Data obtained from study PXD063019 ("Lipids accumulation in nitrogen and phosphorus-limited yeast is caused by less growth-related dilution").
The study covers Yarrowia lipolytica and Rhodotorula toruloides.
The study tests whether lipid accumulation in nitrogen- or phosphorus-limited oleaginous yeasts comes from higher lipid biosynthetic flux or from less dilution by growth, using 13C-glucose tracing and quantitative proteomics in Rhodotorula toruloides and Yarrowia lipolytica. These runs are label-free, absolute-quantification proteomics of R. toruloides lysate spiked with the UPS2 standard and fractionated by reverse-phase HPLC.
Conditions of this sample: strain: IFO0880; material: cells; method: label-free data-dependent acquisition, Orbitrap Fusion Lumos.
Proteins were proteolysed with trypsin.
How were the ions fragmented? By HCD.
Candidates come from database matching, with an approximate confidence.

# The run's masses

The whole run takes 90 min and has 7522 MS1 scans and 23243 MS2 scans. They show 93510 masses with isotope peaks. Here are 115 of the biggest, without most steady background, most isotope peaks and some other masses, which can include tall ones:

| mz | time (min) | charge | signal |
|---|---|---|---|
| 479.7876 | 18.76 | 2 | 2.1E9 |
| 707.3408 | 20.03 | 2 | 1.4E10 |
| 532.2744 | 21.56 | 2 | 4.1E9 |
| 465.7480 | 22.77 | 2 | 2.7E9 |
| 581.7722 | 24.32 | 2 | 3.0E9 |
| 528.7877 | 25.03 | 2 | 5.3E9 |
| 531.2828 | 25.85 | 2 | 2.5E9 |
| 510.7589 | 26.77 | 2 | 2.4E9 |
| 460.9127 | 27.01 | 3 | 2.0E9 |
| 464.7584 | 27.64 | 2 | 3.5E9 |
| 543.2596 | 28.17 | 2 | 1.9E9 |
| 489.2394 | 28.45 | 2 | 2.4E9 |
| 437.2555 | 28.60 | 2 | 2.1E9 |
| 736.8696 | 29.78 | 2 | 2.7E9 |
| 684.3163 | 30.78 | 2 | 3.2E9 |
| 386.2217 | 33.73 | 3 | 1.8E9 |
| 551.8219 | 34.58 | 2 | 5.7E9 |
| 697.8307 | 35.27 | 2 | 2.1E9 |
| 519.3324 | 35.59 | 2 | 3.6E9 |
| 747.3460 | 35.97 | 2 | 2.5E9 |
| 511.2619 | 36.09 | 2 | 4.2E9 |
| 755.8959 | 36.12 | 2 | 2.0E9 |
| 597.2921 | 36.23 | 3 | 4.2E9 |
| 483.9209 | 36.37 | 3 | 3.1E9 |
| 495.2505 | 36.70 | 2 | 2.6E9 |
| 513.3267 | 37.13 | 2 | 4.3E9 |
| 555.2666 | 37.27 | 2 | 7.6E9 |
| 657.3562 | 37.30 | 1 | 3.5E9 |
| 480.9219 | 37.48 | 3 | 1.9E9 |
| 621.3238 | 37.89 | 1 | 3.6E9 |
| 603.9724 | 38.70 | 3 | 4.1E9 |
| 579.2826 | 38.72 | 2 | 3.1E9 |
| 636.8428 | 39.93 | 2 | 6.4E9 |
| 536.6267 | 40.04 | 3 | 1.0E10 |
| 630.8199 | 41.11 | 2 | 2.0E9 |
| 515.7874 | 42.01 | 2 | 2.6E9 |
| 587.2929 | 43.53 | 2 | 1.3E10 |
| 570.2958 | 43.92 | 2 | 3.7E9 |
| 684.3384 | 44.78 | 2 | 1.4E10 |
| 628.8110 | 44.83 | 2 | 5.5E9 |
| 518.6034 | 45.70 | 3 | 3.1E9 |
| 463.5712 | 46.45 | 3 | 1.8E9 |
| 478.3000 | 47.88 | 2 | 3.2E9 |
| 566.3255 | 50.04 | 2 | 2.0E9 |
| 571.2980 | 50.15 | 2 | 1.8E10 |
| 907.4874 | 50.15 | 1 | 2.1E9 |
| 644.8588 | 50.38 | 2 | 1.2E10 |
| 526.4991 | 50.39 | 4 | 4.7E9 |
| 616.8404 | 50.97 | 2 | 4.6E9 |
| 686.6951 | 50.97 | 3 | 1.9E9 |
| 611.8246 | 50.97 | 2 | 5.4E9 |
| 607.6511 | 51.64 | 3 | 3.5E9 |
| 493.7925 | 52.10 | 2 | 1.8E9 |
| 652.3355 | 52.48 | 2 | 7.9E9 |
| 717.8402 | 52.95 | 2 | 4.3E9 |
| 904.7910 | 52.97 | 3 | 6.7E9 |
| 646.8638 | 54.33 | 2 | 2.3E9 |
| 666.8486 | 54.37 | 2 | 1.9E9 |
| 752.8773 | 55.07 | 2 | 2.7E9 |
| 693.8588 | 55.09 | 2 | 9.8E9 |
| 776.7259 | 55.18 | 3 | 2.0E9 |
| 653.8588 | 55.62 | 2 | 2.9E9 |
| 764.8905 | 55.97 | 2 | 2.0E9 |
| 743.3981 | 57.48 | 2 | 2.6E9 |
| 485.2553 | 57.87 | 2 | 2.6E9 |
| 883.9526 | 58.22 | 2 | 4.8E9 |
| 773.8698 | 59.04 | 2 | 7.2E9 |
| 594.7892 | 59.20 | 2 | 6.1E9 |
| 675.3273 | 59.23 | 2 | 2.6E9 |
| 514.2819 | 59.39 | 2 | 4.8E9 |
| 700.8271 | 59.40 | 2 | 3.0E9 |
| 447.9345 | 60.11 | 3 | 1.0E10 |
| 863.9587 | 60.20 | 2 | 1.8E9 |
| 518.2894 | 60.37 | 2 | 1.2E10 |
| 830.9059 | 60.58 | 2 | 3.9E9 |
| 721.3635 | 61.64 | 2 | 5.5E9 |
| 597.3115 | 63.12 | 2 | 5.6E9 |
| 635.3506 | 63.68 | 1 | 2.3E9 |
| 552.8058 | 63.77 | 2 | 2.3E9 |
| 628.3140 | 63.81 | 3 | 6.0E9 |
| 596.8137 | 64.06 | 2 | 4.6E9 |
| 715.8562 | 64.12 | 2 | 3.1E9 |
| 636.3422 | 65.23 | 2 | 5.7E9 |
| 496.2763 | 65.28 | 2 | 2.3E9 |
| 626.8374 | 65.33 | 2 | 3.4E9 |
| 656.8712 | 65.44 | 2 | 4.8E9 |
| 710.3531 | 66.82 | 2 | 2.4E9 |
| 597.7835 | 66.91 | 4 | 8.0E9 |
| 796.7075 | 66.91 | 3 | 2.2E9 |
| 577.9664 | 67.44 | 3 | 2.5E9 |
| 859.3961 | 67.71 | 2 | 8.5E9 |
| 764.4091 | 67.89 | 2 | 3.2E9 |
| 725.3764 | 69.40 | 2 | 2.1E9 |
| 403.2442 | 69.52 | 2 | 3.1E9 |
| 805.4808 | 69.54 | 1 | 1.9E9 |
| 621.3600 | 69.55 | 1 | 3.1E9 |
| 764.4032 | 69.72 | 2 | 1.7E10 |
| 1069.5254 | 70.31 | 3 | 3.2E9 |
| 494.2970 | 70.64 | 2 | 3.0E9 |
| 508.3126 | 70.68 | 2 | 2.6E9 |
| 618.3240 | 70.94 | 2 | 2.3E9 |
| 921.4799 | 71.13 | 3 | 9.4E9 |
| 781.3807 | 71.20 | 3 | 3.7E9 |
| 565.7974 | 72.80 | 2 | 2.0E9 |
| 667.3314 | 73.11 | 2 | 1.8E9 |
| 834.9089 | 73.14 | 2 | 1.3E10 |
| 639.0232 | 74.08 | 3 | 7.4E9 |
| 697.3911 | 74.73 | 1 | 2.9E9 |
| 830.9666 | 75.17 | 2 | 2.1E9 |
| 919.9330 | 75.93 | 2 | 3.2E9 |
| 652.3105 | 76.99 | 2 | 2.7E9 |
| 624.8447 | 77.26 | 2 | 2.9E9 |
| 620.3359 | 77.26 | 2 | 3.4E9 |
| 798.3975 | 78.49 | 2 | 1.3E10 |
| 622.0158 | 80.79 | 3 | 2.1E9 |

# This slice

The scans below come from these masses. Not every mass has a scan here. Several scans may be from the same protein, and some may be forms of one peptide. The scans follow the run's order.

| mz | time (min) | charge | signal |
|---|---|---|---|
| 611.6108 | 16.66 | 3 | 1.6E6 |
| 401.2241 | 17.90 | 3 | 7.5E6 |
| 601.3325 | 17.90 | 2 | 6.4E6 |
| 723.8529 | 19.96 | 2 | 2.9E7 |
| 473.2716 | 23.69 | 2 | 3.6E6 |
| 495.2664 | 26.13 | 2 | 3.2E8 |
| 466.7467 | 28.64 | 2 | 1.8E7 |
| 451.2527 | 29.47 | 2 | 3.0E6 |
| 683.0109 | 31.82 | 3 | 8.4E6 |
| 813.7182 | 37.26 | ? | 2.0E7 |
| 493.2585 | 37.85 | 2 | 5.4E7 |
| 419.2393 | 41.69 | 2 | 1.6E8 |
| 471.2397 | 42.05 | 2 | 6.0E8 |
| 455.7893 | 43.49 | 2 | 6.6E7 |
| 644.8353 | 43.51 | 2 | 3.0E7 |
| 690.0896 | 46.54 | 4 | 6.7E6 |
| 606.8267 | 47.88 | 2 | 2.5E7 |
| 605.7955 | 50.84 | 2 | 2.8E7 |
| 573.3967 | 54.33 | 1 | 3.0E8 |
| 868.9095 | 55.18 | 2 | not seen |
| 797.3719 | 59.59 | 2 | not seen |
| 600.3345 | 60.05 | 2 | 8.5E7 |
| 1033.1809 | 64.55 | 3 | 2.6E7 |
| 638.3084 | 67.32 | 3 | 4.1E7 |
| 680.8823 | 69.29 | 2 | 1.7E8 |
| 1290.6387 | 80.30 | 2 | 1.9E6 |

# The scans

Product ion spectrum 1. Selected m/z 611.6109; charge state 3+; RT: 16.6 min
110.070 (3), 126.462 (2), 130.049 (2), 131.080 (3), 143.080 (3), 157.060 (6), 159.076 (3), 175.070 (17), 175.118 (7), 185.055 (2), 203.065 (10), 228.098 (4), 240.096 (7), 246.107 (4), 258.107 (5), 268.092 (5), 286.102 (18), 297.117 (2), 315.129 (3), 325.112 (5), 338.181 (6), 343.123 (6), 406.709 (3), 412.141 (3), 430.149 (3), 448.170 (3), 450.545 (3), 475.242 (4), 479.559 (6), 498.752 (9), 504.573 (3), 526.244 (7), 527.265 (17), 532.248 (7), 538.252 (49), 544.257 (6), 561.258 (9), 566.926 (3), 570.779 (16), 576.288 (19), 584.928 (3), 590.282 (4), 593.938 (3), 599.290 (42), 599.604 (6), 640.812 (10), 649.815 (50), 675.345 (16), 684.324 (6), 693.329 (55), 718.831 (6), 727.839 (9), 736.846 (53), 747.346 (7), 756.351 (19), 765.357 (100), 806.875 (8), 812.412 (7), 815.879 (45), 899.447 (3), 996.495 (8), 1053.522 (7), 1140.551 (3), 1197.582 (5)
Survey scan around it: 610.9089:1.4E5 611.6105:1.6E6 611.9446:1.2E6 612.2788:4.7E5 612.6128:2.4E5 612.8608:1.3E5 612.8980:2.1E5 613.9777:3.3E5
Peaks accounted for: 765.357 (y(15)++) | 693.329 (y(13)++) | 736.846 (y(14)++) | 649.815 (y(12)++) | 815.879 (y(16)++) | 599.290 (y(11)++) | 576.288 (y(4)) | 756.351 (y(15)-H2O++) | 286.102 (b(3)-H2O) | 527.265 (y(9)++) | 175.070 (a(2)) | 570.779 (y(10)++) | 203.065 (b(2)) | 640.812 (y(12)-H2O++) | 727.839 (y(14)-H2O++) | 498.752 (y(8)++) | 806.875 (y(16)-H2O++) | 996.495 (y(8)) | 1053.522 (y(9)) | 812.412 (y(6)) | 175.118 (y(1)) | 343.123 (b(4)-H2O) | 338.181 (y(2)) | 684.324 (y(13)-H2O++) | 544.257 (y(16)+++) | 1197.582 (y(11)) | 246.107 (int. STG) | 228.098 (int. STG-H2O) | 475.242 (y(3)) | 590.282 (y(11)-H2O++) | 110.070 (imm H) | 1140.551 (y(10)) | 159.076 (int. TG) | 131.080 (int. TG-CO) | 899.447 (y(7)) | 448.170 (b(5)) | 430.149 (b(5)-H2O) | 406.709 (y(6)++) | 185.055 (b(2)-H2O)
Proposed peptide: DSTGSSTGSGPSHVTHYR
Reliability: 0.99
From: non-specific serine/threonine protein kinase (FGENESH: predicted gene_1.596, A0A0K3C8B4)

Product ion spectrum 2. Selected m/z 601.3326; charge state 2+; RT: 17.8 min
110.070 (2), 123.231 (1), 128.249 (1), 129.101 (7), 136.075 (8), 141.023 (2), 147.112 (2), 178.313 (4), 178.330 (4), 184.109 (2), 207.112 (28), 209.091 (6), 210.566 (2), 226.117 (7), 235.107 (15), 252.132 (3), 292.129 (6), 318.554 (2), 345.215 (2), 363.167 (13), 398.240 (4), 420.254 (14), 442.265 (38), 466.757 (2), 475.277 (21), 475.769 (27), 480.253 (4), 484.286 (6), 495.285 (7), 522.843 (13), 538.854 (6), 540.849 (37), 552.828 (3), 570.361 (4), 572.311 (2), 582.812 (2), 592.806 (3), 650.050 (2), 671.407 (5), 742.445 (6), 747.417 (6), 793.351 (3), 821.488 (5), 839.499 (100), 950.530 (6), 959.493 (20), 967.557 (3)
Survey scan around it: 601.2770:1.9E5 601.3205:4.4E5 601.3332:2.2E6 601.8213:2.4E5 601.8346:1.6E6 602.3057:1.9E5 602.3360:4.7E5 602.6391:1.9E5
Peaks accounted for: 839.499 (y(8)) | 442.265 (y(4)) | 207.112 (a(2)) | 475.769 (y(9)-NH3++) | 475.277 (y(9)-H2O++) | 235.107 (b(2)) | 420.254 (y(8)++) | 363.167 (b(3)) | 136.075 (imm Y) | 129.101 (y(1)-H2O) | 226.117 (int. QP) | 292.129 (int. YQ) | 950.530 (y(9)-NH3) | 742.445 (y(7)) | 484.286 (y(9)++) | 821.488 (y(8)-H2O) | 671.407 (y(6)) | 570.361 (y(5)) | 398.240 (int. PATK) | 967.557 (y(9)) | 147.112 (y(1)) | 345.215 (y(3))
Proposed peptide: AYQPATKPPTK
Reliability: 0.99
From: 26S proteasome regulatory subunit RPN2 (FGENESH: predicted gene_3.233, A0A0K3CFE6)

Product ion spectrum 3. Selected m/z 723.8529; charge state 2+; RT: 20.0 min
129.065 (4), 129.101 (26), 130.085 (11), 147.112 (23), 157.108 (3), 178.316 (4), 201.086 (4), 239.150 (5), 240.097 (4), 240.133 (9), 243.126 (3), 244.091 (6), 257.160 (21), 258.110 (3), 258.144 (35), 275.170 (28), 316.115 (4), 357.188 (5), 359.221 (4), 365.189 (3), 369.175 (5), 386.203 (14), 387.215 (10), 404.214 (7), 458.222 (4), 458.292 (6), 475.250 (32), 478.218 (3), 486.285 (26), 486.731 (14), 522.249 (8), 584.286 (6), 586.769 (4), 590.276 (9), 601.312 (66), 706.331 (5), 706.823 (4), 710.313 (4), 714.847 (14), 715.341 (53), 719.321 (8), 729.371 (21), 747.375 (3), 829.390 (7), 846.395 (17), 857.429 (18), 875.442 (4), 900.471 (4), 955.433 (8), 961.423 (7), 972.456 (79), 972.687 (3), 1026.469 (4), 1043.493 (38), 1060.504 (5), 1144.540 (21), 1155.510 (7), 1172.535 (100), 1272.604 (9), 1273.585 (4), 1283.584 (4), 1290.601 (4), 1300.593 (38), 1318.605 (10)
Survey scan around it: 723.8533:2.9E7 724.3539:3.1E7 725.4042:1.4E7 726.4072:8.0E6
Peaks accounted for: 1172.535 (b(10)) | 972.456 (b(8)) | 601.312 (b(5)) | 715.341 (precursor-NH3++) | 1300.593 (b(11)) | 1043.493 (b(9)) | 258.144 (y(2)-NH3) | 475.250 (y(4)) | 275.170 (y(2)) | 129.101 (y(1)-H2O) | 486.285 (b(4)) | 147.112 (y(1)) | 257.160 (y(2)-H2O) | 1144.540 (a(10)) | 729.371 (b(6)) | 857.429 (b(7)) | 846.395 (y(7)) | 486.731 (b(8)++) | 714.847 (precursor-H2O++) | 386.203 (y(3)-H2O) | 130.085 (y(1)-NH3) | 387.215 (b(3)) | 1272.604 (a(11)) | 590.276 (y(5)) | 955.433 (b(8)-NH3) | 522.249 (b(9)++) | 1155.510 (b(10)-NH3) | 404.214 (y(3)) | 961.423 (y(8)) | 244.091 (int. DQ) | 458.292 (a(4)) | 584.286 (b(5)-NH3) | 1290.601 (y(11)) | 1026.469 (b(9)-NH3) | 201.086 (int. AE) | 586.769 (b(10)++) | 359.221 (a(3)) | 240.097 (int. EQ-H2O) | 458.222 (y(4)-NH3) | 316.115 (int. DAE) | 258.110 (int. EQ) | 478.218 (b(8)-NH3++) | 365.189 (b(6)++)
Proposed peptide: RMVVDQQDAEQK
Reliability: 0.99
From: Dynein heavy chain, cytoplasmic (FGENESH: predicted gene_1.107, A0A0K3CAS4)

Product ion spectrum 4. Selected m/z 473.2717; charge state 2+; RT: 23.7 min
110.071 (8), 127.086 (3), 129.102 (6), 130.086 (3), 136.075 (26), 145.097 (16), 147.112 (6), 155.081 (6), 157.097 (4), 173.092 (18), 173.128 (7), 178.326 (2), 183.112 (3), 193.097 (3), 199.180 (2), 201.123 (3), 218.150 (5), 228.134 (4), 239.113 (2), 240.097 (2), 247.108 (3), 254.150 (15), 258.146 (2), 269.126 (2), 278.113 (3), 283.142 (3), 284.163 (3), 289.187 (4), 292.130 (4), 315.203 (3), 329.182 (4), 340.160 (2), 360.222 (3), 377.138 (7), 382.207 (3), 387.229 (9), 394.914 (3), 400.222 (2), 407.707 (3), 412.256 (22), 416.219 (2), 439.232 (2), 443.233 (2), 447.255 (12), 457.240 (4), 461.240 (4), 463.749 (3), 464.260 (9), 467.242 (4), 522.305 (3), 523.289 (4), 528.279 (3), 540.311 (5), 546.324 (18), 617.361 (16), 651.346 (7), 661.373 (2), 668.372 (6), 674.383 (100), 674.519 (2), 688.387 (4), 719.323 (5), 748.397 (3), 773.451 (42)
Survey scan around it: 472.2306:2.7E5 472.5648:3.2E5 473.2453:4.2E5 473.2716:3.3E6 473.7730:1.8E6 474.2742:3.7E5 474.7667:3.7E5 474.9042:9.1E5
Peaks accounted for: 674.383 (y(8)) | 773.451 (y(9)) | 173.092 (b(2)) | 546.324 (y(6)) | 617.361 (y(7)) | 145.097 (a(2)) | 254.150 (b(3)-H2O) | 447.255 (y(5)) | 387.229 (y(9)++) | 155.081 (b(2)-H2O) | 147.112 (y(1)) | 129.102 (y(1)-H2O) | 218.150 (y(2)) | 329.182 (b(4)) | 157.097 (int. VG) | 228.134 (int. VGA) | 289.187 (y(3)) | 382.207 (b(5)-H2O) | 130.086 (y(1)-NH3) | 360.222 (y(4)) | 201.123 (y(2)-NH3) | 258.146 (int. TVG) | 400.222 (b(5))
Proposed peptide: ATVGAVSAAAK
Reliability: 0.99
From: BY PROTMAP: gi|342321401|gb|EGU13335.1| putative Sulfite oxidase [Rhodotorula glutinis ATCC 204091] (FGENESH: predicted gene_2.403, A0A0K3C921)

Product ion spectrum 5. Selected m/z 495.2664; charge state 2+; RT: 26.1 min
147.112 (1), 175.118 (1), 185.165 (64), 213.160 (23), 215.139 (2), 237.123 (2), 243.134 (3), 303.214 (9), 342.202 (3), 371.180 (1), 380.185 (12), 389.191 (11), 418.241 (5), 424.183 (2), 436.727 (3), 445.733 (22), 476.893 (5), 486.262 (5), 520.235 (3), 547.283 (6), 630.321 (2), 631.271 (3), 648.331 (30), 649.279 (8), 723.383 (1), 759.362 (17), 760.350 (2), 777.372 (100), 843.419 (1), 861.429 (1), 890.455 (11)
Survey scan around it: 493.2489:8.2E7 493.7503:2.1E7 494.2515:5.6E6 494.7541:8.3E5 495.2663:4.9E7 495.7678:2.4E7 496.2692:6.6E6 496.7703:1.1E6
Peaks accounted for: 777.372 (y(6)) | 185.165 (a(2)) | 648.331 (y(5)) | 213.160 (b(2)) | 759.362 (y(6)-H2O) | 380.185 (y(6)-H2O++) | 389.191 (y(6)++) | 303.214 (y(2)) | 547.283 (y(4)) | 486.262 (precursor-H2O++) | 342.202 (b(3)) | 760.350 (y(6)-NH3) | 630.321 (y(5)-H2O) | 147.112 (y(1)) | 843.419 (b(7))
Proposed peptide: LVETDERK
Reliability: 0.60
Not ruled out: LVTEDERK (0.10)

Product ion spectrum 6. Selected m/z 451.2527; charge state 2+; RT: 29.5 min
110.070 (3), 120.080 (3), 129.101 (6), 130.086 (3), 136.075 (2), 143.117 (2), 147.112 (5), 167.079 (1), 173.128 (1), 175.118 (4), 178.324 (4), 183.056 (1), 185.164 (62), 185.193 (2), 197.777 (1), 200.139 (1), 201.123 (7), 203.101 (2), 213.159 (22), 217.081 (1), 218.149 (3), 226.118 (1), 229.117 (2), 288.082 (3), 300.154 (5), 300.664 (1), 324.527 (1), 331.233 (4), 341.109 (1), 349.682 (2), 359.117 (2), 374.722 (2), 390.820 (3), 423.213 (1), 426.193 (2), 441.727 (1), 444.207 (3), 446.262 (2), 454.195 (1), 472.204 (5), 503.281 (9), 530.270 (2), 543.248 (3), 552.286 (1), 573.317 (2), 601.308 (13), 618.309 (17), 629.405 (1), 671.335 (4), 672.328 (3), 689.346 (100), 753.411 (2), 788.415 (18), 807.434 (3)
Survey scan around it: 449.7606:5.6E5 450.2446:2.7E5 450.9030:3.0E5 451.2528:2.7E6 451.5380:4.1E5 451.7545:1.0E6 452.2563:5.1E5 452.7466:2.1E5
Peaks accounted for: 689.346 (y(7)) | 185.164 (a(2)) | 213.159 (b(2)) | 788.415 (y(8)) | 618.309 (y(6)) | 503.281 (y(5)) | 201.123 (y(2)-NH3) | 129.101 (y(1)-H2O) | 300.154 (int. DLA) | 147.112 (y(1)) | 331.233 (y(3)) | 671.335 (y(7)-H2O) | 218.149 (y(2)) | 130.086 (y(1)-NH3) | 288.082 (int. N(+0.98)GD) | 359.117 (int. AN(+0.98)GD) | 229.117 (int. DL) | 446.262 (y(4)) | 200.139 (y(2)-H2O)
Proposed peptide: IVAN(+0.98)GDLAK
Reliability: 0.99
From: a variant or close relative of Dynein heavy chain, cytoplasmic (FGENESH: predicted gene_1.107, A0A0K3CAS4)

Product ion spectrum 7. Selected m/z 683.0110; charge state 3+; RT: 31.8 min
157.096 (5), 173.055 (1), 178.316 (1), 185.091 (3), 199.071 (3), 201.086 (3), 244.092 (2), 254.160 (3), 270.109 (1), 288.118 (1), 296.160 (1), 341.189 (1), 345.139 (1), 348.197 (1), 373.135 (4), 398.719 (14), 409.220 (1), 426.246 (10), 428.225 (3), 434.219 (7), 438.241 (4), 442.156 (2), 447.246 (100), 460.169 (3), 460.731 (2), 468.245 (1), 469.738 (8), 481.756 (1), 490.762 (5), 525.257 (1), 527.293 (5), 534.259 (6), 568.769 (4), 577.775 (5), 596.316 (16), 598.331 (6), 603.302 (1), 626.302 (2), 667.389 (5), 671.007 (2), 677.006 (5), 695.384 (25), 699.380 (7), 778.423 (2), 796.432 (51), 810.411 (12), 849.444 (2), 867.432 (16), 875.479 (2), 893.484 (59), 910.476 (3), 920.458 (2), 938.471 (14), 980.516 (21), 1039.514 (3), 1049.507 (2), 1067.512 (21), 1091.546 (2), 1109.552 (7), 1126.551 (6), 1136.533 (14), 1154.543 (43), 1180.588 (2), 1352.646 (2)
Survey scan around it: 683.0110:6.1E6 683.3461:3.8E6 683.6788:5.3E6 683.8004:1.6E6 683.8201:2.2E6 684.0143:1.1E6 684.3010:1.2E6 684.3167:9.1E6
Peaks accounted for: 447.246 (y(9)++) | 893.484 (y(9)) | 796.432 (y(8)) | 1154.543 (b(12)) | 695.384 (b(7)) | 980.516 (y(10)) | 1067.512 (b(11)) | 596.316 (b(6)) | 867.432 (b(9)) | 938.471 (b(10)) | 1136.533 (b(12)-H2O) | 398.719 (y(8)++) | 810.411 (b(8)) | 426.246 (y(4)) | 469.738 (b(10)++) | 699.380 (y(7)) | 434.219 (b(9)++) | 1109.552 (y(11)) | 1126.551 (a(12)) | 534.259 (b(11)++) | 598.331 (y(6)) | 527.293 (y(5)) | 667.389 (a(7)) | 677.006 (precursor-H2O+++) | 490.762 (y(10)++) | 157.096 (int. PS-CO) | 577.775 (b(12)++) | 438.241 (y(9)-H2O++) | 568.769 (b(12)-H2O++) | 373.135 (int. DGAE) | 254.160 (b(2)) | 428.225 (b(4)) | 1039.514 (a(11)) | 910.476 (a(10)) | 185.091 (int. PS) | 201.086 (int. AE) | 244.092 (int. DGA) | 1049.507 (b(11)-H2O) | 778.423 (y(8)-H2O) | 875.479 (y(9)-H2O) | 1352.646 (y(14)) | 1091.546 (y(11)-H2O) | 1180.588 (y(12)) | 920.458 (b(10)-H2O) | 626.302 (b(13)++) | 460.731 (b(10)-H2O++) | 345.139 (int. GAES) | 481.756 (y(10)-H2O++) | 409.220 (y(4)-NH3) | 288.118 (int. AES) | 348.197 (b(7)++) | 525.257 (b(11)-H2O++) | 296.160 (int. PPT) | 468.245 (int. PPTAT) | 173.055 (int. DG) | 341.189 (b(3)) | 270.109 (int. AES-H2O)
Proposed peptide: RPSSPAVDGAESPPTATPGPR
Reliability: 0.99
From: Dynein heavy chain, cytoplasmic (FGENESH: predicted gene_1.107, A0A0K3CAS4)

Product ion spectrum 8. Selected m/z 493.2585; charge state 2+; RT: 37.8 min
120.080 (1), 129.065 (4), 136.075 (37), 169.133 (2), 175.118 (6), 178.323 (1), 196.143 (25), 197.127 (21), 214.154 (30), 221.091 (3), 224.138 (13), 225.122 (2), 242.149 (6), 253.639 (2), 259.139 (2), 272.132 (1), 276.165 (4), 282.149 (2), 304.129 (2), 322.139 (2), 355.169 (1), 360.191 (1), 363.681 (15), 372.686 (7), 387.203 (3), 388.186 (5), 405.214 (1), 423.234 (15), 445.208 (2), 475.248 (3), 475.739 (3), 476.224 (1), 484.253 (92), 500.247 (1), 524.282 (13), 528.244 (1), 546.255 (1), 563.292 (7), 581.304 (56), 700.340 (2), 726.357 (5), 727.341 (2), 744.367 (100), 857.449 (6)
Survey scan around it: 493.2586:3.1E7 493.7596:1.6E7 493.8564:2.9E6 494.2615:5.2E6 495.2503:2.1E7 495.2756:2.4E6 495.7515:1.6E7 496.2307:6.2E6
Peaks accounted for: 744.367 (y(6)) | 484.253 (precursor-H2O++) | 581.304 (y(5)) | 136.075 (imm Y) | 214.154 (a(2)) | 363.681 (y(6)-H2O++) | 423.234 (y(3)) | 224.138 (b(2)-H2O) | 524.282 (y(4)) | 372.686 (y(6)++) | 175.118 (y(1)) | 242.149 (b(2)) | 857.449 (y(7)) | 388.186 (b(3)-NH3) | 726.357 (y(6)-H2O) | 276.165 (y(2)) | 221.091 (int. YG) | 387.203 (b(3)-H2O) | 225.122 (b(2)-NH3) | 253.639 (y(4)-H2O++) | 322.139 (int. YGT) | 727.341 (y(6)-NH3) | 445.208 (b(4)-NH3) | 304.129 (int. YGT-H2O) | 282.149 (y(5)-H2O++) | 259.139 (y(2)-NH3) | 120.080 (imm F) | 546.255 (b(5)-NH3) | 405.214 (b(3))
Proposed peptide: QIYGTFTR
Reliability: 0.99
From: Dynein heavy chain, cytoplasmic (FGENESH: predicted gene_1.107, A0A0K3CAS4)

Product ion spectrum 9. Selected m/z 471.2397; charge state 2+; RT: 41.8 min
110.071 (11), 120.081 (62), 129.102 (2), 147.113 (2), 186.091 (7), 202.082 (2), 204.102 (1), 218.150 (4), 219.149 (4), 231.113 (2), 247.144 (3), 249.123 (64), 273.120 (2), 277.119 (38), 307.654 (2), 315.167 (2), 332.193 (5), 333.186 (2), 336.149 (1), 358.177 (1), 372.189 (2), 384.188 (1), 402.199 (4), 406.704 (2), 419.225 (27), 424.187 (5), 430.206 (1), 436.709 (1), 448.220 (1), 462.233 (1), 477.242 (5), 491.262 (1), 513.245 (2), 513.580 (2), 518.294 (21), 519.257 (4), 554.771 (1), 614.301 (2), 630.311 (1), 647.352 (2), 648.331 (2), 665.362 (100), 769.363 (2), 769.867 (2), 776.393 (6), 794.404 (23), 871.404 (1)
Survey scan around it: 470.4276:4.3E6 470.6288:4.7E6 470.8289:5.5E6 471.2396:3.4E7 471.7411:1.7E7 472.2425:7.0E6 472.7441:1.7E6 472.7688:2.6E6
Peaks accounted for: 665.362 (y(6)) | 249.123 (a(2)) | 120.081 (imm F) | 277.119 (b(2)) | 419.225 (y(4)) | 794.404 (y(7)) | 518.294 (y(5)) | 776.393 (y(7)-H2O) | 332.193 (y(3)) | 424.187 (b(3)) | 219.149 (int. FV-CO) | 402.199 (y(4)-NH3) | 218.150 (y(2)) | 247.144 (int. FV) | 147.113 (y(1)) | 648.331 (y(6)-NH3) | 333.186 (y(6)++) | 315.167 (y(3)-NH3) | 202.082 (int. SN) | 273.120 (int. SNA) | 372.189 (int. VSNA) | 129.102 (y(1)-H2O) | 647.352 (y(6)-H2O) | 448.220 (int. FVSN) | 462.233 (precursor-H2O++)
Proposed peptide: FEFVSNAK
Reliability: 0.99
From: 26S proteasome regulatory subunit RPN2 (FGENESH: predicted gene_3.233, A0A0K3CFE6)

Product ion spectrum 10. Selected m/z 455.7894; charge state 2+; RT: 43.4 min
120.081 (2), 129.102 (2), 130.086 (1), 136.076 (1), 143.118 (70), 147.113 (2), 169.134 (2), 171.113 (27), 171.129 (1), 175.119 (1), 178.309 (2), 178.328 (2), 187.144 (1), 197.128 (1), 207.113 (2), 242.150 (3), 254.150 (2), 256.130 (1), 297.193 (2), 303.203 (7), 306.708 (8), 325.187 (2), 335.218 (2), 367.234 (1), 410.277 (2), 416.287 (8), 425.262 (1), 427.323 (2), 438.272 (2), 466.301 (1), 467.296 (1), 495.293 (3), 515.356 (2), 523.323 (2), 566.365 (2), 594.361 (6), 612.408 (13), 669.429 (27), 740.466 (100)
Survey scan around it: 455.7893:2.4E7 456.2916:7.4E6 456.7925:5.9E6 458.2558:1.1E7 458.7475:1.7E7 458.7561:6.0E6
Peaks accounted for: 740.466 (y(8)) | 143.118 (a(2)) | 171.113 (b(2)) | 416.287 (y(4)) | 303.203 (y(3)) | 242.150 (int. GAL) | 495.293 (b(6)) | 147.113 (y(1)) | 129.102 (y(1)-H2O) | 438.272 (int. PGALV) | 254.150 (int. VPG) | 169.134 (int. VP-CO) | 325.187 (int. VPGA) | 197.128 (int. VP) | 467.296 (a(6)) | 367.234 (b(4)) | 130.086 (y(1)-NH3)
Proposed peptide: AVVPGALVGK
Reliability: 0.65
From: a variant or close relative of BY PROTMAP: gi|342321401|gb|EGU13335.1| putative Sulfite oxidase [Rhodotorula glutinis ATCC 204091] (FGENESH: predicted gene_2.403, A0A0K3C921), if the peptide is right

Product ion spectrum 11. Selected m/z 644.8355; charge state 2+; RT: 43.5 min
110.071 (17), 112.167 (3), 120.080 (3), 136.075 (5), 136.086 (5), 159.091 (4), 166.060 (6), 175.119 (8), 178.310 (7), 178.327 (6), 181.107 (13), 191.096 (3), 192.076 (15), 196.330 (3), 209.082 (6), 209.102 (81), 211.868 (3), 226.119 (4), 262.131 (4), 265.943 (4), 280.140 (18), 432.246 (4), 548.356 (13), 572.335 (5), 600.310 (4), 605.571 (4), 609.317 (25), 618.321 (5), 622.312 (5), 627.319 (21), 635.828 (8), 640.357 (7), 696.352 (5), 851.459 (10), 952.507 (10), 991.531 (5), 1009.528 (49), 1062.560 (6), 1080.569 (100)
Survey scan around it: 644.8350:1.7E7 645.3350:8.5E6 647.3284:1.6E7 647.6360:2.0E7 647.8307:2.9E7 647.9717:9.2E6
Peaks accounted for: 1080.569 (y(10)) | 209.102 (b(2)) | 1009.528 (y(9)) | 609.317 (y(11)++) | 280.140 (b(3)) | 110.071 (imm H) | 548.356 (y(4)) | 181.107 (a(2)) | 952.507 (y(8)) | 851.459 (y(7)) | 635.828 (precursor-H2O++) | 175.119 (y(1)) | 1062.560 (y(10)-H2O) | 262.131 (b(3)-H2O) | 600.310 (y(11)-H2O++) | 120.080 (imm F)
Proposed peptide: AHAGTTSDLFLR
Reliability: 0.99
From: 26S proteasome regulatory subunit RPN2 (FGENESH: predicted gene_3.233, A0A0K3CFE6)

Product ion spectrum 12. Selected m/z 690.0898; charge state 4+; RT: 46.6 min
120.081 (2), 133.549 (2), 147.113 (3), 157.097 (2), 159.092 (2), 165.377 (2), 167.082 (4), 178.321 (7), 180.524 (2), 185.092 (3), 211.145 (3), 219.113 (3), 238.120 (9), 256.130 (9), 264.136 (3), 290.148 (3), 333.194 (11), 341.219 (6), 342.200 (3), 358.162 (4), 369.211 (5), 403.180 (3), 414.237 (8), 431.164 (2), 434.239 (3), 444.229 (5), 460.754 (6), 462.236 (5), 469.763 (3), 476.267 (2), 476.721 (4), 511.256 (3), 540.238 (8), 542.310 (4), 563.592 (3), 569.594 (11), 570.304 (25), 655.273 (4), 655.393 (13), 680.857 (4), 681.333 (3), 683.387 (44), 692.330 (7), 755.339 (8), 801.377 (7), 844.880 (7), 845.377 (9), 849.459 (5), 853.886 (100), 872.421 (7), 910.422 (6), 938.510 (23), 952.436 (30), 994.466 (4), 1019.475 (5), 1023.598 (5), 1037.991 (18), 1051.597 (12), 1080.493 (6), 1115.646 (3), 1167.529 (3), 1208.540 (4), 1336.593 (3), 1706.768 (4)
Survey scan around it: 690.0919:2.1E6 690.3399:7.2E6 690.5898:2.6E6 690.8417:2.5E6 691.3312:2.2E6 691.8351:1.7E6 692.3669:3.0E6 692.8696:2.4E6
Peaks accounted for: 853.886 (y(14)++) | 683.387 (b(7)) | 952.436 (y(7)) | 570.304 (b(6)) | 938.510 (b(10)) | 1037.991 (y(18)++) | 655.393 (a(7)) | 1051.597 (b(11)) | 569.594 (y(14)+++) | 333.194 (b(7)-H2O++) | 238.120 (int. PAS-H2O) | 256.130 (int. PAS) | 845.377 (y(14)-NH3++) | 540.238 (y(3)) | 844.880 (y(14)-H2O++) | 692.330 (y(18)+++) | 910.422 (y(15)++) | 1080.493 (y(8)) | 460.754 (b(10)-H2O++) | 849.459 (b(9)-H2O) | 1023.598 (a(11)) | 542.310 (a(6)) | 167.082 (int. PS-H2O) | 476.721 (y(7)++) | 655.273 (y(4)) | 1706.768 (y(14)) | 185.092 (int. PS) | 342.200 (b(7)++) | 403.180 (y(2)) | 211.145 (int. IP) | 434.239 (b(9)++) | 469.763 (b(10)++) | 157.097 (int. PS-CO)
Proposed peptide: RPASSAIPSALPGSEQQQPTVDHC(+125.05)R
Reliability: 0.99
From: BY PROTMAP: gi|342321401|gb|EGU13335.1| putative Sulfite oxidase [Rhodotorula glutinis ATCC 204091] (FGENESH: predicted gene_2.403, A0A0K3C921)

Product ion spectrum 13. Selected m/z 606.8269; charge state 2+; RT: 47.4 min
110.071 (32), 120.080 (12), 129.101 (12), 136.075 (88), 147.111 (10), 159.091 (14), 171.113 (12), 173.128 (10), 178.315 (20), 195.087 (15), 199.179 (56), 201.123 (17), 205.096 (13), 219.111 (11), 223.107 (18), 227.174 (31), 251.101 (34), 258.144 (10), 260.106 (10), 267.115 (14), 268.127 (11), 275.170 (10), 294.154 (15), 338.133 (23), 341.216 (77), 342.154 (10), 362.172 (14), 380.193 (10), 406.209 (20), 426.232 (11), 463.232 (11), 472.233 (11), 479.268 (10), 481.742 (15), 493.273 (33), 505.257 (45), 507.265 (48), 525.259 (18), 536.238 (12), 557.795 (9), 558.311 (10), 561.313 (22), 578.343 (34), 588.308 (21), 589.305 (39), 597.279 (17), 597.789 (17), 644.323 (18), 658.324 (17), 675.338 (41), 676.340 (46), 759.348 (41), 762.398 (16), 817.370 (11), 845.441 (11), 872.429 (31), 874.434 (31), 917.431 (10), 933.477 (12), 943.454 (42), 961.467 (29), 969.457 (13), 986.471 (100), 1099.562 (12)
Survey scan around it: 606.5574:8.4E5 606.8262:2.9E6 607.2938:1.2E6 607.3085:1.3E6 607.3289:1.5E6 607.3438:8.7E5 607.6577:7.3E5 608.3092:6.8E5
Peaks accounted for: 986.471 (y(9)) | 341.216 (b(3)) | 199.179 (a(2)) | 759.348 (y(7)) | 227.174 (b(2)) | 872.429 (b(8)) | 644.323 (y(6)) | 969.457 (y(9)-NH3) | 1099.562 (y(10)) | 129.101 (y(1)-H2O) | 147.111 (y(1))
Proposed peptide: LLNLDSSEPPK
Reliability: 0.99
From: 26S proteasome regulatory subunit RPN2 (FGENESH: predicted gene_3.233, A0A0K3CFE6)

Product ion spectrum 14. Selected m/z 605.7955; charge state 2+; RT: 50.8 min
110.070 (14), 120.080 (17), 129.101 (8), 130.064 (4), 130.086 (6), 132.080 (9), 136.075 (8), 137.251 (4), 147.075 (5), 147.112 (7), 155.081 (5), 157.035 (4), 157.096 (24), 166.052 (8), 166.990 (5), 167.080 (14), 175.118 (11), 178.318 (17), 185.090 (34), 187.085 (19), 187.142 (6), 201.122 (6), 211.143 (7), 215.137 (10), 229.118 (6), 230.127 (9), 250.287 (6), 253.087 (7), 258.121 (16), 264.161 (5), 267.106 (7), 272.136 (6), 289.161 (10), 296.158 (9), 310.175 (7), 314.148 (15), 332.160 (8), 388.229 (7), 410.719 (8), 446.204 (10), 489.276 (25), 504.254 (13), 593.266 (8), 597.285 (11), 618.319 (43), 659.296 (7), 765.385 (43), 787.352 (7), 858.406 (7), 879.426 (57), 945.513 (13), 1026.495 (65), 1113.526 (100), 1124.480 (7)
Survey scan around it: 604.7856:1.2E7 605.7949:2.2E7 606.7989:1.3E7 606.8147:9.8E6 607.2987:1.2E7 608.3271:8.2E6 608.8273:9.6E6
Peaks accounted for: 1113.526 (y(9)) | 1026.495 (y(8)) | 879.426 (y(7)) | 765.385 (y(6)) | 618.319 (y(5)) | 185.090 (b(2)) | 489.276 (y(4)) | 157.096 (a(2)) | 120.080 (imm F) | 314.148 (b(3)-H2O) | 167.080 (b(2)-H2O) | 175.118 (y(1)) | 597.285 (precursor-NH3++) | 446.204 (b(4)) | 289.161 (y(2)) | 332.160 (b(3)) | 593.266 (b(5)) | 388.229 (y(3)) | 272.136 (y(2)-NH3) | 201.122 (int. TV)
Proposed peptide: PSFNFETVNR
Reliability: 0.99
From: Dynein heavy chain, cytoplasmic (FGENESH: predicted gene_1.107, A0A0K3CAS4)

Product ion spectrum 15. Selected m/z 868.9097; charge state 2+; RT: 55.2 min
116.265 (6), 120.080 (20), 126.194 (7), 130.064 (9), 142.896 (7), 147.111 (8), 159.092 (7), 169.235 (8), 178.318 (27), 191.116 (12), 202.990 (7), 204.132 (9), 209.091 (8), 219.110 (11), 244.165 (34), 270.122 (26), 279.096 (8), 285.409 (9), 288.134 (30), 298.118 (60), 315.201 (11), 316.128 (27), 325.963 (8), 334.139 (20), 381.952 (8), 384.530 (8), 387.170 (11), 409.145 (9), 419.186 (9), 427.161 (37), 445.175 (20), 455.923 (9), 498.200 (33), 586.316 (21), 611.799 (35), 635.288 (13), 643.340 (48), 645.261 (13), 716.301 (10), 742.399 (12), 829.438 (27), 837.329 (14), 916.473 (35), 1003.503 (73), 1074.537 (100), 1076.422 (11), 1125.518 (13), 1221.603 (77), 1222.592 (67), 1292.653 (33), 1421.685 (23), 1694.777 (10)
Peaks accounted for: 1074.537 (y(12)) | 1221.603 (y(13)) | 1003.503 (y(11)) | 298.118 (b(2)-H2O) | 643.340 (y(7)) | 427.161 (b(3)-H2O) | 916.473 (y(10)) | 244.165 (y(2)) | 1292.653 (y(14)) | 498.200 (b(4)-H2O) | 288.134 (a(2)) | 829.438 (y(9)) | 316.128 (b(2)) | 1421.685 (y(15)) | 586.316 (y(6)) | 120.080 (imm F) | 445.175 (b(3)) | 645.261 (b(5)-H2O) | 742.399 (y(8)) | 191.116 (int. AF-CO) | 219.110 (int. AF) | 315.201 (y(3)) | 716.301 (b(6)-H2O) | 147.111 (y(1)) | 159.092 (imm W)
Proposed peptide: EWEAFASSSVGPSSAPK
Reliability: 0.99
From: non-specific serine/threonine protein kinase (FGENESH: predicted gene_1.596, A0A0K3C8B4)

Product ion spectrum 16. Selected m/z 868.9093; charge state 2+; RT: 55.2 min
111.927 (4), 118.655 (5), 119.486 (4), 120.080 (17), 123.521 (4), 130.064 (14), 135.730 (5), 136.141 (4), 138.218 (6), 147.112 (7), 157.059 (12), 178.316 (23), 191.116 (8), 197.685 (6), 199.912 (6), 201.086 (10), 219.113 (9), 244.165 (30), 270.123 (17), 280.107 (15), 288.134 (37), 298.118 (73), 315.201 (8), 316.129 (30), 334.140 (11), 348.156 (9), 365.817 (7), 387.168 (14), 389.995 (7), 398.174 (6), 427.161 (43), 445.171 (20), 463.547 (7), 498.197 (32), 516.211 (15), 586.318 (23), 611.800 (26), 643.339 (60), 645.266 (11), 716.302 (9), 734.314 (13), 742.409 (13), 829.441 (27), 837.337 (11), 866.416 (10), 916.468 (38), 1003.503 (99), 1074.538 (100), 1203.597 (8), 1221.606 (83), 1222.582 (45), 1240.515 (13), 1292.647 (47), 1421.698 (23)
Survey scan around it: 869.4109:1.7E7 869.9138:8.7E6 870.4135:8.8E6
The same precursor as scan 15 and at about the same time. The peaks in common include that scan's y(8), y(9), y(10), y(11), y(12), y(13), y(14) and y(15).
Peaks accounted for: 1074.538 (y(12)) | 1003.503 (y(11)) | 1221.606 (y(13)) | 298.118 (b(2)-H2O) | 643.339 (y(7)) | 1292.647 (y(14)) | 427.161 (b(3)-H2O) | 916.468 (y(10)) | 288.134 (a(2)) | 498.197 (b(4)-H2O) | 316.129 (b(2)) | 244.165 (y(2)) | 829.441 (y(9)) | 1421.698 (y(15)) | 586.318 (y(6)) | 445.171 (b(3)) | 120.080 (imm F) | 516.211 (b(4)) | 387.168 (int. WEA) | 742.409 (y(8)) | 734.314 (b(6)) | 645.266 (b(5)-H2O) | 201.086 (int. EA) | 716.302 (b(6)-H2O) | 219.113 (int. AF) | 348.156 (int. EAF) | 1203.597 (y(13)-H2O) | 315.201 (y(3)) | 191.116 (int. AF-CO) | 147.112 (y(1))
Proposed peptide: EWEAFASSSVGPSSAPK
Reliability: 0.99
From: non-specific serine/threonine protein kinase (FGENESH: predicted gene_1.596, A0A0K3C8B4)

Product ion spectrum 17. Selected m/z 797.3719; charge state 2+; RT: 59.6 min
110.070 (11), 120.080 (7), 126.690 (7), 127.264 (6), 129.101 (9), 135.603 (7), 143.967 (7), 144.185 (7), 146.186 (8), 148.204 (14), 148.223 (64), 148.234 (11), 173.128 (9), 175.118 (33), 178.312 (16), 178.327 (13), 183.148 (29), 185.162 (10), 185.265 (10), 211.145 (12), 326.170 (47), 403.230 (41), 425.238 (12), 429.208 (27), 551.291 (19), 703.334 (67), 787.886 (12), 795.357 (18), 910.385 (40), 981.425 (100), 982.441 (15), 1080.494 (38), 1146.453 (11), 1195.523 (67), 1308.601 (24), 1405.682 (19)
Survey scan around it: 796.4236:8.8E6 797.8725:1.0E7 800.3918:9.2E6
Peaks accounted for: 981.425 (y(9)) | 703.334 (y(13)++) | 1195.523 (y(11)) | 326.170 (int. PLD) | 910.385 (y(8)) | 1080.494 (y(10)) | 175.118 (y(1)) | 183.148 (int. PL-CO) | 1308.601 (y(12)) | 551.291 (y(5)) | 795.357 (y(7)) | 425.238 (int. PLDV) | 211.145 (int. PL) | 120.080 (imm F)
Proposed peptide: STPLDVADEDASFAR
Reliability: 0.99
From: Dynein heavy chain, cytoplasmic (FGENESH: predicted gene_1.107, A0A0K3CAS4)

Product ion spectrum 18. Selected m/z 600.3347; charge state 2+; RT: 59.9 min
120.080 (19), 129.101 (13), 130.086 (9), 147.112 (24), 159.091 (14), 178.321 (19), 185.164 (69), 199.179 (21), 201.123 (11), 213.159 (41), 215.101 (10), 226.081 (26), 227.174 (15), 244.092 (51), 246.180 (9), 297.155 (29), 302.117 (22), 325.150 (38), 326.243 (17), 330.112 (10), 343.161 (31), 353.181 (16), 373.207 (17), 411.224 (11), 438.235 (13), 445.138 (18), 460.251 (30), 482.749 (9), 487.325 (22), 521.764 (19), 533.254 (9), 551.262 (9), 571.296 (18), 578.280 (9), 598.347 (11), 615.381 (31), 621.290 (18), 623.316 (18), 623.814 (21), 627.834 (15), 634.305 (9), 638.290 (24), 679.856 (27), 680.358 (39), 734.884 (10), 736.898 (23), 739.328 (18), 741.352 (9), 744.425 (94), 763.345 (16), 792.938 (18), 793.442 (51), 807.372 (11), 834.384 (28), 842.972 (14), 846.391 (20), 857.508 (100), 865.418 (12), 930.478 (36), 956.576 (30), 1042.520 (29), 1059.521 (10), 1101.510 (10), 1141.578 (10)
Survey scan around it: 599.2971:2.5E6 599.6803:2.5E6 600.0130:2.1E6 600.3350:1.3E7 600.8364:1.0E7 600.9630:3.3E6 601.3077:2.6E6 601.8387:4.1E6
Peaks accounted for: 857.508 (y(7)) | 744.425 (y(6)) | 244.092 (b(2)) | 325.150 (b(3)-H2O) | 343.161 (b(3)) | 615.381 (y(5)) | 956.576 (y(8)) | 226.081 (b(2)-H2O) | 147.112 (y(1)) | 487.325 (y(4)) | 438.235 (b(4)-H2O) | 129.101 (y(1)-H2O) | 246.180 (y(2)) | 130.086 (y(1)-NH3)
Proposed peptide: ENVLEQLQVK
Reliability: 0.99
From: Dynein heavy chain, cytoplasmic (FGENESH: predicted gene_1.107, A0A0K3CAS4)
Another precursor seems to contribute: IVIILSVEPVSHHPEK, charge 3, m/z 599.68; its peaks: 213.159 (b(2)) | 326.243 (b(3)) | 373.207 (y(3)) | 930.478 (y(8)) | 1059.521 (y(9))

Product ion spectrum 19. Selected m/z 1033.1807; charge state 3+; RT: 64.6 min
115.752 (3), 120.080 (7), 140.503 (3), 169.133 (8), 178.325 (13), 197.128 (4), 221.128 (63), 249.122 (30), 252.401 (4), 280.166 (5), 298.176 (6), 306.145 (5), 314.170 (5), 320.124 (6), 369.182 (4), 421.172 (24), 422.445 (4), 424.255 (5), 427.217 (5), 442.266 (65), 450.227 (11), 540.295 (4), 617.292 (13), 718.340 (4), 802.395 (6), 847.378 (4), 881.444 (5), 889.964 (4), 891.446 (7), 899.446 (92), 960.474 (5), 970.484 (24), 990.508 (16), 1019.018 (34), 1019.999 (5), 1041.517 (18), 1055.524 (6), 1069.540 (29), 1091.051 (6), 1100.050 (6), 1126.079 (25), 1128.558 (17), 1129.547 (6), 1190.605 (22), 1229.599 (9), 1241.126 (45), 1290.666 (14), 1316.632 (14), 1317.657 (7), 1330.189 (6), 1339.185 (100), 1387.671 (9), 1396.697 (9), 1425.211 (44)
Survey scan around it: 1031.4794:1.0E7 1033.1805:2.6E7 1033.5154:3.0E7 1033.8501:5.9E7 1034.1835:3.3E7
Peaks accounted for: 1339.185 (y(27)++) | 899.446 (y(9)) | 442.266 (y(4)) | 221.128 (a(2)) | 1241.126 (y(25)++) | 1425.211 (y(29)++) | 1019.018 (y(21)++) | 249.122 (b(2)) | 1069.540 (y(22)++) | 1126.079 (y(23)++) | 970.484 (y(10)) | 421.172 (b(4)) | 1190.605 (y(24)++) | 1041.517 (y(11)) | 1128.558 (y(12)) | 990.508 (y(20)++) | 1316.632 (y(14)) | 1290.666 (y(26)++) | 617.292 (b(6)) | 450.227 (y(9)++) | 1387.671 (y(15)) | 1396.697 (y(28)++) | 1229.599 (y(13)) | 169.133 (int. PV-CO) | 120.080 (imm F) | 320.124 (int. FGD) | 802.395 (y(8)) | 1091.051 (b(22)-H2O++) | 1100.050 (b(22)++) | 1330.189 (y(27)-H2O++) | 1055.524 (b(21)-H2O++) | 298.176 (int. PVT) | 427.217 (int. PVTE) | 881.444 (y(9)-H2O) | 1019.999 (b(20)-H2O++) | 424.255 (y(4)-H2O) | 960.474 (b(9)) | 306.145 (b(3)) | 280.166 (int. PVT-H2O) | 847.378 (b(8)) | 718.340 (b(7)) | 197.128 (int. PV)
Proposed peptide: TFGDPVTELTGPREPLASTSAAPSGSEPPTK
Reliability: 0.99
From: BY PROTMAP: gi|342319478|gb|EGU11426.1| Proteophosphoglycan ppg4 [Rhodotorula glutinis ATCC 204091] (FGENESH: predicted gene_13.109, A0A0K3CN67)

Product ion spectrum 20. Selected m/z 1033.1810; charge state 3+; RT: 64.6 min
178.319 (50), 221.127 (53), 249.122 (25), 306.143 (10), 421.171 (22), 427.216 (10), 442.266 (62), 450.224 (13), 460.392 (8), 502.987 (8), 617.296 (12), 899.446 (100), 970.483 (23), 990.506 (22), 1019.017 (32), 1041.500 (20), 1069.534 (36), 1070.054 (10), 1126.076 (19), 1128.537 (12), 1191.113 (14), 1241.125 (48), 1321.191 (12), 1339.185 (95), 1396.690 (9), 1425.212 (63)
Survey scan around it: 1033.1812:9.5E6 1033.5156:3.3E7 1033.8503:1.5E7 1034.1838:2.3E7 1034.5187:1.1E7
The same precursor as scan 19 and at about the same time. Shared peaks include that scan's y(20)++, y(21)++, y(22)++, y(23)++, y(25)++, y(27)++, y(28)++ and y(29)++.
Peaks accounted for: 899.446 (y(9)) | 1339.185 (y(27)++) | 1425.212 (y(29)++) | 442.266 (y(4)) | 221.127 (a(2)) | 1241.125 (y(25)++) | 1069.534 (y(22)++) | 1019.017 (y(21)++) | 249.122 (b(2)) | 970.483 (y(10)) | 421.171 (b(4)) | 990.506 (y(20)++) | 1041.500 (y(11)) | 1126.076 (y(23)++) | 450.224 (y(9)++) | 1128.537 (y(12)) | 617.296 (b(6)) | 427.216 (int. PVTE) | 306.143 (b(3)) | 1396.690 (y(28)++)
Proposed peptide: TFGDPVTELTGPREPLASTSAAPSGSEPPTK
Reliability: 0.90
From: BY PROTMAP: gi|342319478|gb|EGU11426.1| Proteophosphoglycan ppg4 [Rhodotorula glutinis ATCC 204091] (FGENESH: predicted gene_13.109, A0A0K3CN67)

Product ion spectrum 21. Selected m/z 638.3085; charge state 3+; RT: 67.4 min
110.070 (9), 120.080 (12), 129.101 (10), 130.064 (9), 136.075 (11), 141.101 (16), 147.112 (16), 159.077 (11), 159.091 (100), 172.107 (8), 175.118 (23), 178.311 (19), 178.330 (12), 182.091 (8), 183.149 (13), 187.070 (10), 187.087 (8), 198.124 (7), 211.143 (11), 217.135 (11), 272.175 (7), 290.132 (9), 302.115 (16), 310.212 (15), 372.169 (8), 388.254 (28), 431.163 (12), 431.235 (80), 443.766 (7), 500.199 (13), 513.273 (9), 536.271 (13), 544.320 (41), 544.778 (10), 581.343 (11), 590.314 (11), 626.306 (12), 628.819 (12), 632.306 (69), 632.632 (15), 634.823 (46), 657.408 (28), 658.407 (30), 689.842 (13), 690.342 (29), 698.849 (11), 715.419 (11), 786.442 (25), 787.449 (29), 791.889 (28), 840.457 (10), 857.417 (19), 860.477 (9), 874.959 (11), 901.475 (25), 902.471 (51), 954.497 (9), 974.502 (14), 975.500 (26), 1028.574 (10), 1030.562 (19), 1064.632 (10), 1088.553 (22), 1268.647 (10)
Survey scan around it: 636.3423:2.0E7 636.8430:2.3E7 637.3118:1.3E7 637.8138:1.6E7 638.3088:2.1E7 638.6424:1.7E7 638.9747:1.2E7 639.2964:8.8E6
Peaks accounted for: 159.091 (imm W) | 632.306 (precursor-H2O+++) | 634.823 (y(12)++) | 690.342 (y(13)-NH3++) | 791.889 (y(14)++) | 388.254 (y(4)) | 857.417 (y(15)++) | 147.112 (y(1)) | 632.632 (precursor-NH3+++) | 689.842 (y(13)-H2O++) | 500.199 (b(4)-NH3) | 626.306 (y(12)-NH3++) | 590.314 (y(6)) | 698.849 (y(13)++) | 840.457 (y(8)) | 129.101 (y(1)-H2O) | 1268.647 (y(12)) | 513.273 (y(10)++) | 110.070 (imm H) | 954.497 (y(9)) | 372.169 (int. WQG) | 172.107 (a(2)) | 182.091 (b(2)-H2O)
Proposed peptide: QAMWQGWANHLSDAGIK
Reliability: 0.99
From: Dynein heavy chain, cytoplasmic (FGENESH: predicted gene_1.107, A0A0K3CAS4)
Another precursor seems to contribute: GEWDELLGQAR, charge 2, m/z 637.31; its peaks: 175.118 (y(1)) | 187.070 (b(2)) | 431.235 (y(4)) | 544.320 (y(5)) | 657.408 (y(6)) | 786.442 (y(7)) | 901.475 (y(8))

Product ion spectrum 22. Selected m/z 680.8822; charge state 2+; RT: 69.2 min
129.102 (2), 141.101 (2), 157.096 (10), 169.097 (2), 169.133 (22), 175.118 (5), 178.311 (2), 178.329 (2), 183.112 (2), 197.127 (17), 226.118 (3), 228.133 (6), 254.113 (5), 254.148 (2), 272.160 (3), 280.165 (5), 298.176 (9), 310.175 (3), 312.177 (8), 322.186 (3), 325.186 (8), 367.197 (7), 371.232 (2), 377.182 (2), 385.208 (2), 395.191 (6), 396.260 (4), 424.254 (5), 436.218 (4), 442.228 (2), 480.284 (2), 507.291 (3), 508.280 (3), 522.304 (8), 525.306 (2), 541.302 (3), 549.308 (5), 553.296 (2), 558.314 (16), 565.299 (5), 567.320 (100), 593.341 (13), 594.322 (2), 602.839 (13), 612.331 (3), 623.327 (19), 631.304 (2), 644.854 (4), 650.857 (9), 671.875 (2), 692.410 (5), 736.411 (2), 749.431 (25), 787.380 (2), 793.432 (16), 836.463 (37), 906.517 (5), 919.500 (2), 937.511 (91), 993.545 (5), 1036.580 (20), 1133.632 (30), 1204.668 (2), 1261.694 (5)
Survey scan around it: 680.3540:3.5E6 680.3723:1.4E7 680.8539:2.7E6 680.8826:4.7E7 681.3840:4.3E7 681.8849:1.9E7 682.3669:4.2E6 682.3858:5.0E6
Peaks accounted for: 567.320 (y(11)++) | 937.511 (y(9)) | 836.463 (y(8)) | 1133.632 (y(11)) | 749.431 (y(7)) | 169.133 (int. PV-CO) | 1036.580 (y(10)) | 197.127 (int. PV) | 558.314 (y(11)-H2O++) | 593.341 (y(5)) | 602.839 (y(12)++) | 157.096 (b(2)) | 298.176 (int. PVT) | 325.186 (b(4)) | 522.304 (y(4)) | 228.133 (b(3)) | 692.410 (y(6)) | 1261.694 (y(13)) | 424.254 (b(5)) | 280.165 (int. PVT-H2O) | 175.118 (y(1)) | 396.260 (a(5)) | 507.291 (b(6)-H2O) | 322.186 (y(2)) | 541.302 (int. PVTSGV) | 226.118 (int. GAP) | 272.160 (int. ASI) | 612.331 (b(7)) | 919.500 (y(9)-H2O) | 169.097 (int. AP) | 671.875 (precursor-H2O++) | 141.101 (int. AP-CO) | 1204.668 (y(12)) | 442.228 (int. PVTSG) | 385.208 (int. PVTS) | 525.306 (b(6)) | 594.322 (b(7)-H2O) | 371.232 (int. VASI) | 129.102 (a(2)) | 254.148 (int. ASI-H2O)
Proposed peptide: VGAPVTSGVASIFR
Reliability: 0.99
From: Glucosidase 2 subunit beta (FGENESH: predicted gene_12.93, A0A0K3CMZ7)

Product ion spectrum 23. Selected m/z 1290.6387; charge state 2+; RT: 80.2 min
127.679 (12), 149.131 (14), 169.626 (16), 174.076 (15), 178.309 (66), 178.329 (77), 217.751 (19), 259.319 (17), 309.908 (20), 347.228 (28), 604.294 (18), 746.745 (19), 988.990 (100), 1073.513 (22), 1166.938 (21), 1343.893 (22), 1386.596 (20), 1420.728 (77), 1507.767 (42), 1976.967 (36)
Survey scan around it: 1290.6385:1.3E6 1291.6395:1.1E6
Peaks accounted for: 988.990 (y(19)++) | 1420.728 (y(13)) | 1507.767 (y(14)) | 1976.967 (y(19)) | 347.228 (y(3)) | 1073.513 (b(10)) | 604.294 (b(5))
Proposed peptide: LFDVEPTGDVSPGQAEYVETVISK
Reliability: 0.60
From: 26S proteasome regulatory subunit RPN2 (FGENESH: predicted gene_3.233, A0A0K3CFE6), if the peptide is right

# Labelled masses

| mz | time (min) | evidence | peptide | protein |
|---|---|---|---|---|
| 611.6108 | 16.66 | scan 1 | DSTGSSTGSGPSHVTHYR | non-specific serine/threonine protein kinase (A0A0K3C8B4) |
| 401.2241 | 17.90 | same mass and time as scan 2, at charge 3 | AYQPATKPPTK | 26S proteasome regulatory subunit RPN2 (A0A0K3CFE6) |
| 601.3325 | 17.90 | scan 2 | AYQPATKPPTK | 26S proteasome regulatory subunit RPN2 (A0A0K3CFE6) |
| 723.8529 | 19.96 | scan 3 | RMVVDQQDAEQK | Dynein heavy chain, cytoplasmic (A0A0K3CAS4) |
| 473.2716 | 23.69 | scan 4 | ATVGAVSAAAK | BY PROTMAP: gi|342321401|gb|EGU13335.1| putative Sulfite oxidase [Rhodotorula glutinis ATCC 204091] (A0A0K3C921) |
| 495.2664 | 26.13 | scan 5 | LVETDERK (uncertain) | - |
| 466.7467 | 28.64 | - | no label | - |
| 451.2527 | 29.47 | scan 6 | IVAN(+0.98)GDLAK | a variant or close relative of Dynein heavy chain, cytoplasmic (A0A0K3CAS4) |
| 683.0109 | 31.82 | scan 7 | RPSSPAVDGAESPPTATPGPR | Dynein heavy chain, cytoplasmic (A0A0K3CAS4) |
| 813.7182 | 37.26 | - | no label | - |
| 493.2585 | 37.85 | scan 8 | QIYGTFTR | Dynein heavy chain, cytoplasmic (A0A0K3CAS4) |
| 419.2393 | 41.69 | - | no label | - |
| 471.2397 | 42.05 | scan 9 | FEFVSNAK | 26S proteasome regulatory subunit RPN2 (A0A0K3CFE6) |
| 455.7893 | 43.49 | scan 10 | AVVPGALVGK (uncertain) | a variant or close relative of BY PROTMAP: gi|342321401|gb|EGU13335.1| putative Sulfite oxidase [Rhodotorula glutinis ATCC 204091] (A0A0K3C921), if the peptide is right |
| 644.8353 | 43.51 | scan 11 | AHAGTTSDLFLR | 26S proteasome regulatory subunit RPN2 (A0A0K3CFE6) |
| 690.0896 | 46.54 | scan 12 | RPASSAIPSALPGSEQQQPTVDHC(+125.05)R | BY PROTMAP: gi|342321401|gb|EGU13335.1| putative Sulfite oxidase [Rhodotorula glutinis ATCC 204091] (A0A0K3C921) |
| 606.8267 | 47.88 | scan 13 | LLNLDSSEPPK | 26S proteasome regulatory subunit RPN2 (A0A0K3CFE6) |
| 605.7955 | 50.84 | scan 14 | PSFNFETVNR | Dynein heavy chain, cytoplasmic (A0A0K3CAS4) |
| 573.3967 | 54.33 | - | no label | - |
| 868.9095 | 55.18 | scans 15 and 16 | EWEAFASSSVGPSSAPK | non-specific serine/threonine protein kinase (A0A0K3C8B4) |
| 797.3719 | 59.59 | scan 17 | STPLDVADEDASFAR | Dynein heavy chain, cytoplasmic (A0A0K3CAS4) |
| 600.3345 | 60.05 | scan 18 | ENVLEQLQVK | Dynein heavy chain, cytoplasmic (A0A0K3CAS4) |
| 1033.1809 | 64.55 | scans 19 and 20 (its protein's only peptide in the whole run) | TFGDPVTELTGPREPLASTSAAPSGSEPPTK | BY PROTMAP: gi|342319478|gb|EGU11426.1| Proteophosphoglycan ppg4 [Rhodotorula glutinis ATCC 204091] (A0A0K3CN67) (rests on one peptide) |
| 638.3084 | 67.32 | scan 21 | QAMWQGWANHLSDAGIK | Dynein heavy chain, cytoplasmic (A0A0K3CAS4) |
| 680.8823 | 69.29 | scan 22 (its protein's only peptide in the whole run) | VGAPVTSGVASIFR | Glucosidase 2 subunit beta (A0A0K3CMZ7) (rests on one peptide) |
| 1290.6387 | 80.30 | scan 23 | LFDVEPTGDVSPGQAEYVETVISK (uncertain) | 26S proteasome regulatory subunit RPN2 (A0A0K3CFE6), if the peptide is right |

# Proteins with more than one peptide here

- Scans 1, 15 and 16: 2 peptides of non-specific serine/threonine protein kinase (FGENESH: predicted gene_1.596, A0A0K3C8B4). These scans cover residues 467-483 and 1084-1101 of its 1252 residues.
- Scans 2, 9, 11 and 13: 4 peptides of 26S proteasome regulatory subunit RPN2 (FGENESH: predicted gene_3.233, A0A0K3CFE6). These scans cover residues 252-262, 378-389, 806-813 and 818-828 of its 1035 residues. Scan 23 may belong here too.
- Scans 3, 6, 7, 8, 14, 17, 18 and 21: 8 peptides of Dynein heavy chain, cytoplasmic (FGENESH: predicted gene_1.107, A0A0K3CAS4) or of its close relatives.
- Scans 4 and 12: 2 peptides of BY PROTMAP: gi|342321401|gb|EGU13335.1| putative Sulfite oxidase [Rhodotorula glutinis ATCC 204091] (FGENESH: predicted gene_2.403, A0A0K3C921). These scans cover residues 769-793 and 1475-1485 of its 1623 residues. Scan 10 may belong here too.